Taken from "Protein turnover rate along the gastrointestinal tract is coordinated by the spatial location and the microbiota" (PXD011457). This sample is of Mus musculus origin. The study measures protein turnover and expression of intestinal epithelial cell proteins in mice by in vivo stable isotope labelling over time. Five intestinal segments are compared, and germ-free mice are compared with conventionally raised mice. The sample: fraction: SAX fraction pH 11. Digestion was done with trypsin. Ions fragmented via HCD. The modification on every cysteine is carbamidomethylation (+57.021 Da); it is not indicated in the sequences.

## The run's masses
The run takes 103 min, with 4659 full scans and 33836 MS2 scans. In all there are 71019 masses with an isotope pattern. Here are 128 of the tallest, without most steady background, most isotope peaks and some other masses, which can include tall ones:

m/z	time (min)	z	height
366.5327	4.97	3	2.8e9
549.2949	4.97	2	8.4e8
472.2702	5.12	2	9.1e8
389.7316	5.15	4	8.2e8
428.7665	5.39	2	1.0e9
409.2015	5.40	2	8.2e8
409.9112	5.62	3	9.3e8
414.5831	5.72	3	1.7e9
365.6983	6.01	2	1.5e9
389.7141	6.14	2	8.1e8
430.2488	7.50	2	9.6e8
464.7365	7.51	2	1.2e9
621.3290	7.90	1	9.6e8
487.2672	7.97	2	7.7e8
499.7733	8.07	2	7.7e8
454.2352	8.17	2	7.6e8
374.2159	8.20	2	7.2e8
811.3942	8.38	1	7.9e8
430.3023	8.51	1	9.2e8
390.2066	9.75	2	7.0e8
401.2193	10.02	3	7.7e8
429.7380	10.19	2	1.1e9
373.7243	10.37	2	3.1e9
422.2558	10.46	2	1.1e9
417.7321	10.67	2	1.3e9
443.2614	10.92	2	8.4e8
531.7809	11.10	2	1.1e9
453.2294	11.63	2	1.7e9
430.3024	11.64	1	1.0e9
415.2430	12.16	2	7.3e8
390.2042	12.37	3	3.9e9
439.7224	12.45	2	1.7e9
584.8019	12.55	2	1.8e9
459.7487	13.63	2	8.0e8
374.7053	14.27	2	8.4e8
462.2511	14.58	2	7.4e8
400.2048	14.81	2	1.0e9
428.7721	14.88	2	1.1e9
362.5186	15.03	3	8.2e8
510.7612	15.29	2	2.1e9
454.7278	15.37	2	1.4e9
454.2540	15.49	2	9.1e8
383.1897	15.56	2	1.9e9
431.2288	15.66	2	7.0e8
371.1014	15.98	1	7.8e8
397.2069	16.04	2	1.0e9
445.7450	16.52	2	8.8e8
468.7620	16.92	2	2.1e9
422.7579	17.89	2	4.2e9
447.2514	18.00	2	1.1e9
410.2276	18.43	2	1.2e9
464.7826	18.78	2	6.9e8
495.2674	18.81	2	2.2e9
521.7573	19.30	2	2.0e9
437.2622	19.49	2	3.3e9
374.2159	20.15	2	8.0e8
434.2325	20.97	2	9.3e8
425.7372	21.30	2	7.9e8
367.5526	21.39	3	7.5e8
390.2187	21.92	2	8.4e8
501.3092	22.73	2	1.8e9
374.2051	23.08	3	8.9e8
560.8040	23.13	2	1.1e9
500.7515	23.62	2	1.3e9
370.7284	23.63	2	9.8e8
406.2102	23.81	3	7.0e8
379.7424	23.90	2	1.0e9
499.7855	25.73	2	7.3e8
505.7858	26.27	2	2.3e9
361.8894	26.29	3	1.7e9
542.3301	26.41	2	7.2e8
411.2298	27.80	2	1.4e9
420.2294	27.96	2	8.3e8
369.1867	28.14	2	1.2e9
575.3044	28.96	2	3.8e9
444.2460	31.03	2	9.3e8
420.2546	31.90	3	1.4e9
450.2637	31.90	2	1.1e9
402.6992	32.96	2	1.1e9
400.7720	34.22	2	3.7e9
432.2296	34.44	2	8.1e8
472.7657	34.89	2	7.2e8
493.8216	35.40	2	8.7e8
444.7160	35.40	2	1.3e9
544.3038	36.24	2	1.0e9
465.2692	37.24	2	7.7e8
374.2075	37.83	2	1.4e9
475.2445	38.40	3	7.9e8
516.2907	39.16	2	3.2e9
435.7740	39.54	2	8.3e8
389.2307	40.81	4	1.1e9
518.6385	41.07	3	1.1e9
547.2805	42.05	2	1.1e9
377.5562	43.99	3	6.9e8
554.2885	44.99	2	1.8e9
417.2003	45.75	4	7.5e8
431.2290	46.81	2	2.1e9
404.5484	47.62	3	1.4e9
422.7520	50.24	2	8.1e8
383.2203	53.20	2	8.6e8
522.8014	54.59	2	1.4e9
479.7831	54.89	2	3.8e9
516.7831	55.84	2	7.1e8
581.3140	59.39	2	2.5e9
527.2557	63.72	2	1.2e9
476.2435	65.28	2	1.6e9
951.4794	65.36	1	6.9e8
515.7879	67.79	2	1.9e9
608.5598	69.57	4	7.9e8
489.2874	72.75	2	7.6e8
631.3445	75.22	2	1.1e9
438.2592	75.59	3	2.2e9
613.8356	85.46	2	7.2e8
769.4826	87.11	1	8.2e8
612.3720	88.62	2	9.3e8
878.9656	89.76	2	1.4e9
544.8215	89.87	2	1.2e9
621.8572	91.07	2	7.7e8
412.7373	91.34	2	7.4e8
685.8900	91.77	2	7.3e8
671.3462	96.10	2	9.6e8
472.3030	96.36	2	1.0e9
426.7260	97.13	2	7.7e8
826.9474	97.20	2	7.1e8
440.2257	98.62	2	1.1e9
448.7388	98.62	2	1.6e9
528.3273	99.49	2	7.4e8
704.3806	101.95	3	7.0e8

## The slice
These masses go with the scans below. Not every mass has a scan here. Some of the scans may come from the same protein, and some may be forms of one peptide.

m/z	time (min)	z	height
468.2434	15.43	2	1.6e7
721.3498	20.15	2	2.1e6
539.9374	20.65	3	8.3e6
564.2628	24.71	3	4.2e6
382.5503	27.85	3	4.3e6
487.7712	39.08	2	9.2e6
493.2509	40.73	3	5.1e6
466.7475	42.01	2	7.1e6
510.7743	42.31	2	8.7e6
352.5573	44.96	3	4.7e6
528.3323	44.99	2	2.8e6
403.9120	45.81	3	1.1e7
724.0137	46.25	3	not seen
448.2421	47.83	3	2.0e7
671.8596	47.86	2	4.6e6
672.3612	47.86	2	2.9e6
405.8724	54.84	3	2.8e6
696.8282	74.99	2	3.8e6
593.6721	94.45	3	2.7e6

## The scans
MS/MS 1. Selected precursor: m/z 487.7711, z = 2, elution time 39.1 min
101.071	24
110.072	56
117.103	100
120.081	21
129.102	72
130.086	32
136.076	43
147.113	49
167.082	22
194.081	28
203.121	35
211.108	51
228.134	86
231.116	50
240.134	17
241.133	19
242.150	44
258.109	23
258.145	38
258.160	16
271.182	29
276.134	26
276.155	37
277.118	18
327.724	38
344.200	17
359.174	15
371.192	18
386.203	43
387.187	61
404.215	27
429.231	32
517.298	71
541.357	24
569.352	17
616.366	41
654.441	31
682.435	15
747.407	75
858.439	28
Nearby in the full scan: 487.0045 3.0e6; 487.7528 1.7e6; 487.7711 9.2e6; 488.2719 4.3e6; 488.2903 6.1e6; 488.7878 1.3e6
Potential peptides: {"VQMVLQEK": 0.99}
Annotation:
101.071,immonium Q
129.102,y1-H2O
130.086,y1-NH3
147.113,y1
203.121,int. MV-CO
211.108,b2-NH3
228.134,b2
231.116,int. MV
242.150,int. LQ
258.109,int. QE
258.145,y2-H2O
276.155,y2
344.200,int. MVL
359.174,b3
371.192,int. LQE
386.203,y3-H2O
387.187,y3-NH3
404.215,y3
429.231,y7-H2O 2+
517.298,y4
616.366,y5
747.407,y6
858.439,y7-NH3

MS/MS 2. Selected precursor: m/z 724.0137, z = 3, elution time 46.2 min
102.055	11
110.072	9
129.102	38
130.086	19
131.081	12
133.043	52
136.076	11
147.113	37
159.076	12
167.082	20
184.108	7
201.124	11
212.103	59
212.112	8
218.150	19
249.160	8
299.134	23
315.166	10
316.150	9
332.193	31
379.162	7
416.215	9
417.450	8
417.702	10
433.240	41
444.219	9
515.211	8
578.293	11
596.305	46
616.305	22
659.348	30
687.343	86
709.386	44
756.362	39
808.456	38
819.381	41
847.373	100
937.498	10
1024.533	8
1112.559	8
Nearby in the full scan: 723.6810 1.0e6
Potential peptides: {"SAERTAACPNSSEVLYTNAK with an M+1 precursor": 0.99}
Annotation:
102.055,immonium E
129.102,y1-H2O
130.086,y1-NH3
131.081,a2
133.043,immonium C(cam)
136.076,immonium Y
147.113,y1
159.076,b2
184.108,int. PN-CO
201.124,y2-NH3
212.103,int. PN
218.150,y2
299.134,int. PNS
315.166,y3-NH3
316.150,int. SEV
332.193,y3
379.162,int. YTN
416.215,y4-NH3
433.240,y4
444.219,b4
515.211,int. PNSSE
578.293,y5-H2O
596.305,y5
616.305,b6
659.348,a7
687.343,b7
709.386,y6
808.456,y7
819.381,a8
847.373,b8
937.498,y8
1024.533,y9

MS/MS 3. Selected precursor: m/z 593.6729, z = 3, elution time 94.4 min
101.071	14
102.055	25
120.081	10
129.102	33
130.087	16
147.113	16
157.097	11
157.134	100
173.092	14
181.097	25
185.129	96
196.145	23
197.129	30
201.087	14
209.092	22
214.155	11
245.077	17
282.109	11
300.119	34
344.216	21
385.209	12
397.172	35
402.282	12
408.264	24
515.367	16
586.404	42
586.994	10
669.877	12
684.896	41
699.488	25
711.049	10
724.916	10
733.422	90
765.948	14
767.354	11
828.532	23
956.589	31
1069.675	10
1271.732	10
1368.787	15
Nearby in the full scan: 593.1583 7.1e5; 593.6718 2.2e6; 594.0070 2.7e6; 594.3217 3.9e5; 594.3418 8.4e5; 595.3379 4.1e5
Potential peptides: {"LAEPPSDIQEIALRVK": 0.99}
Annotation:
101.071,immonium Q
102.055,immonium E
129.102,y1-H2O
130.087,y1-NH3
147.113,y1
157.134,a2
173.092,int. AE-CO
185.129,b2
201.087,int. AE
282.109,int. PSD-H2O
300.119,int. PSD
397.172,int. PPSD
402.282,y3
515.367,y4
586.404,y5
684.896,y12 2+
699.488,y6
724.916,y13-NH3 2+
733.422,y13 2+
828.532,y7
956.589,y8
1069.675,y9
1271.732,y11
1368.787,y12

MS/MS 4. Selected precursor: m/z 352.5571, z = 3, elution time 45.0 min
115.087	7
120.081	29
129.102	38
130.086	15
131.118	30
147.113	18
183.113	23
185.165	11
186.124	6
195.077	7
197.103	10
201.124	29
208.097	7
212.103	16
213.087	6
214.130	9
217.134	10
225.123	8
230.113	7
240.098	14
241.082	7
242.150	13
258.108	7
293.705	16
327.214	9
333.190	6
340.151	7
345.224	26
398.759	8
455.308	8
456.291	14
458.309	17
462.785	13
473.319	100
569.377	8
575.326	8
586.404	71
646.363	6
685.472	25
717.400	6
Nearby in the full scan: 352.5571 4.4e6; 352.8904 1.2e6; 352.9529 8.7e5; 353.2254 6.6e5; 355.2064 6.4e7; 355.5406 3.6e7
Potential peptides: {"LQEVIGRLK": 0.99}
Annotation:
129.102,y1-H2O
130.086,y1-NH3
147.113,y1
214.130,int. GR
225.123,b2-NH3
230.113,int. QE-CO
240.098,int. QE-H2O
242.150,b2
258.108,int. QE
293.705,y5 2+
327.214,int. IGR
398.759,y7-H2O 2+
455.308,y4-H2O
456.291,y4-NH3
462.785,y8-H2O 2+
473.319,y4
569.377,y5-NH3
586.404,y5
685.472,y6

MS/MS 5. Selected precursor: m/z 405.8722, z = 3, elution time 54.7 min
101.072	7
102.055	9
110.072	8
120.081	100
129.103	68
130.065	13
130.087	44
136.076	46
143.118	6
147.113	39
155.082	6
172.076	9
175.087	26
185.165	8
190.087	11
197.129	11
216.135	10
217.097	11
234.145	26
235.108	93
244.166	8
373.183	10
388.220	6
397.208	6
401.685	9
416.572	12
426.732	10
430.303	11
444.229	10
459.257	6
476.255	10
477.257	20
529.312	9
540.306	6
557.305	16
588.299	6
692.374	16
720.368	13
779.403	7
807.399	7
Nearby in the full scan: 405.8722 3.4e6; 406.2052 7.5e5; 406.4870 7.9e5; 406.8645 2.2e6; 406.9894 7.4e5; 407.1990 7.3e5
Potential peptides: {"DFTDRLAYSK": 0.99}
Annotation:
120.081,immonium F
129.103,y1-H2O
130.087,y1-NH3
136.076,immonium Y
147.113,y1
216.135,y2-H2O
234.145,y2
235.108,a2
373.183,int. TDR
397.208,y3
426.732,y7 2+
477.257,y8 2+

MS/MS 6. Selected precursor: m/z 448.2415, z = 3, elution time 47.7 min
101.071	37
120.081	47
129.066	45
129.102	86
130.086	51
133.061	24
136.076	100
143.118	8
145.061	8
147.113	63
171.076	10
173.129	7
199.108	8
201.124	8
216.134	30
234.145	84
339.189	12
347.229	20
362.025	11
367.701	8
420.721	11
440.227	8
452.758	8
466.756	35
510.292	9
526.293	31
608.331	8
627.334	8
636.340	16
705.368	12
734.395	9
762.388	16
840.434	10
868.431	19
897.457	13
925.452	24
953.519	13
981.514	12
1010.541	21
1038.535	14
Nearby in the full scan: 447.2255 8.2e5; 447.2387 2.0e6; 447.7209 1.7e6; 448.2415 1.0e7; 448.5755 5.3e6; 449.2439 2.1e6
Potential peptides: {"AGSGLRQYYLSK": 0.99}
Annotation:
101.071,a2
129.066,b2
129.102,y1-H2O
130.086,y1-NH3
136.076,immonium Y
145.061,int. GS
147.113,y1
173.129,int. LS-CO
201.124,int. LS
216.134,y2-H2O
234.145,y2
347.229,y3
510.292,y4
627.334,y11-H2O 2+
636.340,y11 2+

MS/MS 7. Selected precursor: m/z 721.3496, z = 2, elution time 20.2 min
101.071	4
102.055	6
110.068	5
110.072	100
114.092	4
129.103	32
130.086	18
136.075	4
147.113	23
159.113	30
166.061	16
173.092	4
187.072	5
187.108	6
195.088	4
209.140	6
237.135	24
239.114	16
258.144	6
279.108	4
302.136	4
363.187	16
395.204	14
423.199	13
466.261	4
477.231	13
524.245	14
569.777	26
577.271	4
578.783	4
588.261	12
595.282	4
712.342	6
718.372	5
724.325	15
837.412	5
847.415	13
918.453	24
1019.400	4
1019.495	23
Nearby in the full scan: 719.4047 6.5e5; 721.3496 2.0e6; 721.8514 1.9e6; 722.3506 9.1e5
Potential peptides: {"ADVHTAELQNSEK": 0.99}
Annotation:
101.071,immonium Q
102.055,immonium E
110.072,immonium H
129.103,y1-H2O
130.086,y1-NH3
147.113,y1
173.092,int. TA
187.072,b2
209.140,int. VH-CO
237.135,int. VH
239.114,int. HT
258.144,a3
302.136,int. TAE
363.187,y3
395.204,a4
423.199,b4
477.231,y4
524.245,b5
569.777,y10-H2O 2+
577.271,b6-H2O
578.783,y10 2+
588.261,y5-NH3
595.282,b6
712.342,precursor-H2O 2+
718.372,y6
724.325,b7
837.412,b8
847.415,y7
918.453,y8
1019.495,y9

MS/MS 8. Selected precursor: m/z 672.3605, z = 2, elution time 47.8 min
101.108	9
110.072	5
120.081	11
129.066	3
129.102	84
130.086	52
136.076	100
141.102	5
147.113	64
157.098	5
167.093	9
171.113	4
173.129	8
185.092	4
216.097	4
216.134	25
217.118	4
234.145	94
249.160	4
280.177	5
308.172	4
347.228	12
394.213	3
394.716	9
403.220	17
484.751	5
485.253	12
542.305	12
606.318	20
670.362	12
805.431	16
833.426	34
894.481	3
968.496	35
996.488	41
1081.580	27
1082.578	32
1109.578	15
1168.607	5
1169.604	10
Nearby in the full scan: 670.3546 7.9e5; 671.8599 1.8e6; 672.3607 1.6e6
Potential peptides: {"AGSGLRQYYLSK with an M+1 precursor": 0.99}
Annotation:
101.108,immonium K
129.066,b2
129.102,y1-H2O
130.086,y1-NH3
136.076,immonium Y
147.113,y1
171.113,int. GL
216.097,b3
216.134,y2-H2O
217.118,y2-NH3
234.145,y2
347.228,y3
542.305,b6
670.362,b7
805.431,a8
833.426,b8
968.496,a9
996.488,b9
1081.580,a10
1082.578,a10 isotope
1109.578,b10

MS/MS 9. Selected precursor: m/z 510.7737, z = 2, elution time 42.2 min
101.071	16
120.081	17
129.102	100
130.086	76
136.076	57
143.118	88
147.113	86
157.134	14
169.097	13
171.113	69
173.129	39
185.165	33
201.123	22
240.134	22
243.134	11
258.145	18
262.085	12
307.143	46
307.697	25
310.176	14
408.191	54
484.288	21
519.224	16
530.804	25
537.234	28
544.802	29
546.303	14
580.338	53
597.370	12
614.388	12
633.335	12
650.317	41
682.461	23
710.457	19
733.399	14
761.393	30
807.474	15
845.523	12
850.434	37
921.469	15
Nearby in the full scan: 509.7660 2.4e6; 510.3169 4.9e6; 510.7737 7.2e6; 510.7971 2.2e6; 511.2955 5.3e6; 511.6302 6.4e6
Potential peptides: {"VASLLETCK": 0.99}
Annotation:
129.102,y1-H2O
130.086,y1-NH3
143.118,a2
147.113,y1
171.113,b2
173.129,int. SL-CO
201.123,int. SL
240.134,b3-H2O
243.134,int. LE
258.145,b3
262.085,int. TC
307.143,y2
408.191,y3
519.224,y4-H2O
537.234,y4
650.317,y5
850.434,y7
921.469,y8
Likely also present: VIDRILYK, 2+, precursor 510.32. Ions: y2 310.176, b4 484.288, b5 597.370, b6 710.457, y6 807.474

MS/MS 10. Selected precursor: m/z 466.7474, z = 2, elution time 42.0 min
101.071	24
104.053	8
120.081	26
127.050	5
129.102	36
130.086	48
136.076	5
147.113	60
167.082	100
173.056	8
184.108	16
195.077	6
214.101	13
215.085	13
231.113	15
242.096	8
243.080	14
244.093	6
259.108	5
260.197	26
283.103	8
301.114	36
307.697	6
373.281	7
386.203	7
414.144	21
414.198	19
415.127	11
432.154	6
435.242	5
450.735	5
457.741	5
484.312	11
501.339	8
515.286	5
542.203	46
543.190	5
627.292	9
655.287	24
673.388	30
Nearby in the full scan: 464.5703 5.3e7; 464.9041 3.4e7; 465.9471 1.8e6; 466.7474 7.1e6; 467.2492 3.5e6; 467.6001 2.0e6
Potential peptides: {"QMGDQLIK": 0.99}
Annotation:
101.071,a1
104.053,immonium M
129.102,y1-H2O
130.086,y1-NH3
147.113,y1
173.056,int. GD
242.096,b2-H2O
243.080,b2-NH3
244.093,int. DQ
260.197,y2
301.114,int. GDQ
373.281,y3
414.144,b4-H2O
414.198,int. GDQL
415.127,b4-NH3
432.154,b4
457.741,precursor-H2O 2+
484.312,y4-NH3
501.339,y4
542.203,b5-H2O
543.190,b5-NH3
655.287,b6-H2O
673.388,y6

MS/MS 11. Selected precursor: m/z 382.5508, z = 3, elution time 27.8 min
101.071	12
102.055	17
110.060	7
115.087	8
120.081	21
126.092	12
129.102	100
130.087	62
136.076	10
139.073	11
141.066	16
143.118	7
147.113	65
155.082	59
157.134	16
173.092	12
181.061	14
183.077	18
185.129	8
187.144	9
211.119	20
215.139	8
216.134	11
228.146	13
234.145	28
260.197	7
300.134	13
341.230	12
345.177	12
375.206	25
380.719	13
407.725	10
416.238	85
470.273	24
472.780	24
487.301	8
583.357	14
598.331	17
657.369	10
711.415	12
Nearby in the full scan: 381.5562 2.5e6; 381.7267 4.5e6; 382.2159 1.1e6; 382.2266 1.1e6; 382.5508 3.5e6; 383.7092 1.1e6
Potential peptides: {"EALARLEQSK with an M+1 precursor": 0.99}
Annotation:
101.071,immonium Q
102.055,a1
129.102,y1-H2O
130.087,y1-NH3
147.113,y1
157.134,int. AL-CO
173.092,a2
183.077,b2-H2O
185.129,int. AL
216.134,y2-H2O
228.146,int. AR
234.145,y2
341.230,int. LAR
345.177,y3-NH3
380.719,y6 2+
407.725,y7-NH3 2+
416.238,y7 2+
470.273,int. ARLE
472.780,y8 2+

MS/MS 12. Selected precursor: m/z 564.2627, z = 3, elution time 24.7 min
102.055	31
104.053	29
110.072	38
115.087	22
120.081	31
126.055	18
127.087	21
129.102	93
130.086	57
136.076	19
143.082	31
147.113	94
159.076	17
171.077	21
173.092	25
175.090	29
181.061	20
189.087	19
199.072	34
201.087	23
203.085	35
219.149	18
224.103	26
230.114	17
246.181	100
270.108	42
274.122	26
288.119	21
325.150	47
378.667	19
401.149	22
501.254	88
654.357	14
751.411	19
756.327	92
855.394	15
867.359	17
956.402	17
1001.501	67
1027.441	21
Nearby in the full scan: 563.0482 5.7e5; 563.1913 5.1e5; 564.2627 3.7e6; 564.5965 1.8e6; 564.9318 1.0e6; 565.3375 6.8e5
Potential peptides: {"ESAMAAEPGGSRGEDVK": 0.90}
Annotation:
102.055,a1
104.053,immonium M
115.087,int. AA-CO
129.102,y1-H2O
130.086,y1-NH3
143.082,int. AA
147.113,y1
159.076,int. SA
173.092,int. AE-CO
175.090,int. AM-CO
189.087,a2
199.072,b2-H2O
201.087,int. AE
203.085,int. AM
246.181,y2
270.108,b3-H2O
274.122,int. AMA
288.119,b3
401.149,b4-H2O
501.254,y10 2+
1001.501,y10

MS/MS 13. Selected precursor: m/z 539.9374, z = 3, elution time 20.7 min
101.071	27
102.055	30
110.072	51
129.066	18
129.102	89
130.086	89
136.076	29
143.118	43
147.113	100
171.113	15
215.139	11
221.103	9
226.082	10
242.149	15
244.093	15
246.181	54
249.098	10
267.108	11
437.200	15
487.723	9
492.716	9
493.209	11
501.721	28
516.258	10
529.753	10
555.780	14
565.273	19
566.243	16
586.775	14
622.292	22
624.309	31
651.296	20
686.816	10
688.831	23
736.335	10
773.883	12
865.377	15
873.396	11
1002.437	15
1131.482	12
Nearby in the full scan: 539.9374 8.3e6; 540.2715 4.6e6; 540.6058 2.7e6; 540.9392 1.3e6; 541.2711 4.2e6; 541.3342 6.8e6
Potential peptides: {"AGLEHSRSYQNEVK": 0.99}
Annotation:
101.071,a2
102.055,immonium E
110.072,immonium H
129.066,b2
129.102,y1-H2O
130.086,y1-NH3
136.076,immonium Y
143.118,int. GL-CO
147.113,y1
171.113,int. GL
226.082,int. NE-H2O
242.149,b3
244.093,int. NE
246.181,y2
249.098,int. EH-H2O
267.108,int. EH
516.258,y13 3+
555.780,y9 2+
565.273,b10 2+
622.292,b11 2+
624.309,y10 2+
686.816,b12 2+
688.831,y11 2+
773.883,y13 2+

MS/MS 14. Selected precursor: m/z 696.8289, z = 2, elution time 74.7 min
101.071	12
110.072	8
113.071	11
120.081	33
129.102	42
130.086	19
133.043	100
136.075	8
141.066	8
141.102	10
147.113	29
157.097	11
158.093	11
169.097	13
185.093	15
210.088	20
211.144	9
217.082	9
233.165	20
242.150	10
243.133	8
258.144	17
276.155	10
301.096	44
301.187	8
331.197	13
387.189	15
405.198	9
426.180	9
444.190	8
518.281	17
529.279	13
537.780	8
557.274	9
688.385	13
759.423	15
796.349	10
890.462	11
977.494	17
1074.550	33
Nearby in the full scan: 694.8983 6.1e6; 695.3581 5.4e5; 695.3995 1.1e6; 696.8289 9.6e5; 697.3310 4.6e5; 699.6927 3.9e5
Potential peptides: {"ASCPSMAGIIEEK": 0.99}
Annotation:
129.102,y1-H2O
130.086,y1-NH3
133.043,immonium C(cam)
141.066,b2-H2O
147.113,y1
242.150,int. AGI
258.144,y2-H2O
276.155,y2
301.096,b3-H2O
387.189,y3-H2O
405.198,y3
444.190,int. PSMAG
518.281,y4
537.780,y10 2+
557.274,int. PSMAGI
688.385,y6
759.423,y7
890.462,y8
977.494,y9
1074.550,y10

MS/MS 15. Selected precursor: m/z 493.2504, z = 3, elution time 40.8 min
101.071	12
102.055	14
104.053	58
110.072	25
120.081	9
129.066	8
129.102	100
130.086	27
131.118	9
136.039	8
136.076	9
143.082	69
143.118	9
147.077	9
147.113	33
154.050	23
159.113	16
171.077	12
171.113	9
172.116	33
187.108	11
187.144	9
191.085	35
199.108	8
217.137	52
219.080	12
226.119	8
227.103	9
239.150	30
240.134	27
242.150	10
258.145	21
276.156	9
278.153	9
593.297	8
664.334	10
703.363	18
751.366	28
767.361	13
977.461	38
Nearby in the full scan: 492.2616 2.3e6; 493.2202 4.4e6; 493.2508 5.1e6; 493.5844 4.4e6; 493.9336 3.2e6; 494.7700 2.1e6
Potential peptides: {"MLQKPESAVSMEK": 0.99}
Annotation:
101.071,immonium Q
102.055,immonium E
104.053,immonium M
129.102,y1-H2O
130.086,y1-NH3
147.113,y1
217.137,a2
258.145,y2-H2O
276.156,y2
593.297,y5
664.334,y6
751.366,y7
977.461,y9

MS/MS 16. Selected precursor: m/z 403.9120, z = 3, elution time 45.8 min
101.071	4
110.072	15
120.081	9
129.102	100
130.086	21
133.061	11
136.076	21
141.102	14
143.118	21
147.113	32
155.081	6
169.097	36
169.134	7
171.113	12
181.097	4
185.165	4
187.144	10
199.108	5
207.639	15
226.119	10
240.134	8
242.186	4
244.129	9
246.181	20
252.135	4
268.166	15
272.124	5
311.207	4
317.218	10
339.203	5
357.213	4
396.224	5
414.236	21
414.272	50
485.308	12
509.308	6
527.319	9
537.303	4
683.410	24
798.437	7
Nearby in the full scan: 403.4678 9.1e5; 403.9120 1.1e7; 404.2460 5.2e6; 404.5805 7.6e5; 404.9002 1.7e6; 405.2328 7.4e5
Potential peptides: {"IGLKDPTAPAVK": 0.99}
Annotation:
129.102,y1-H2O
130.086,y1-NH3
141.102,int. AP-CO
143.118,a2
147.113,y1
169.097,int. AP
171.113,b2
181.097,int. PT-H2O
199.108,int. PT
207.639,y4 2+
240.134,int. APA
242.186,int. LK
244.129,int. KD
246.181,y2
268.166,int. PAV
317.218,y3
339.203,int. APAV
357.213,int. LKD
414.236,int. GLKD
414.272,y4
485.308,y5
509.308,b5-H2O
527.319,b5
537.303,int. PTAPAV
683.410,y7
798.437,y8

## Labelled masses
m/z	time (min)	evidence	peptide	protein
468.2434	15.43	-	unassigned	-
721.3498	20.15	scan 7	ADVHTAELQNSEK	Syne2
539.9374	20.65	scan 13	AGLEHSRSYQNEVK	Syne2
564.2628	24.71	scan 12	ESAMAAEPGGSRGEDVK	Syne2
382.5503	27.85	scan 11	EALARLEQSK with an M+1 precursor	Syne2
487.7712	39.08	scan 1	VQMVLQEK	Syne2
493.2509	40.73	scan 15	MLQKPESAVSMEK	Syne2
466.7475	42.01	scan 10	QMGDQLIK	Syne2
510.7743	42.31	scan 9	VASLLETCK	Syne2
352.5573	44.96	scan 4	LQEVIGRLK	Syne2
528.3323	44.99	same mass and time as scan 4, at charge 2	LQEVIGRLK	Syne2
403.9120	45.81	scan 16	IGLKDPTAPAVK	Syne2
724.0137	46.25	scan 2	SAERTAACPNSSEVLYTNAK with an M+1 precursor	Syne2
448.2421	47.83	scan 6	AGSGLRQYYLSK	Psmc5
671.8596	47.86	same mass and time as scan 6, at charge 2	AGSGLRQYYLSK	Psmc5
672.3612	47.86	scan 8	AGSGLRQYYLSK with an M+1 precursor	Psmc5
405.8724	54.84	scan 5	DFTDRLAYSK	Syne2
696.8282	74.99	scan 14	ASCPSMAGIIEEK	Syne2
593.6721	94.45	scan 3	LAEPPSDIQEIALRVK	Syne2

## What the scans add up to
- Scans 1, 2, 3, 4, 5, 7, 9, 10, 11, 12, 13, 14, 15 and 16: 14 peptides of Nesprin-2 (Syne2, Q6ZWQ0). These scans cover residues 693-709, 1443-1454, 3386-3395, 4279-4287, 4318-4325, 4617-4630, 4662-4674, 5181-5193, 5323-5344, 5487-5496, 5962-5969, 6141-6160 and 6564-6579 of its 6874 residues.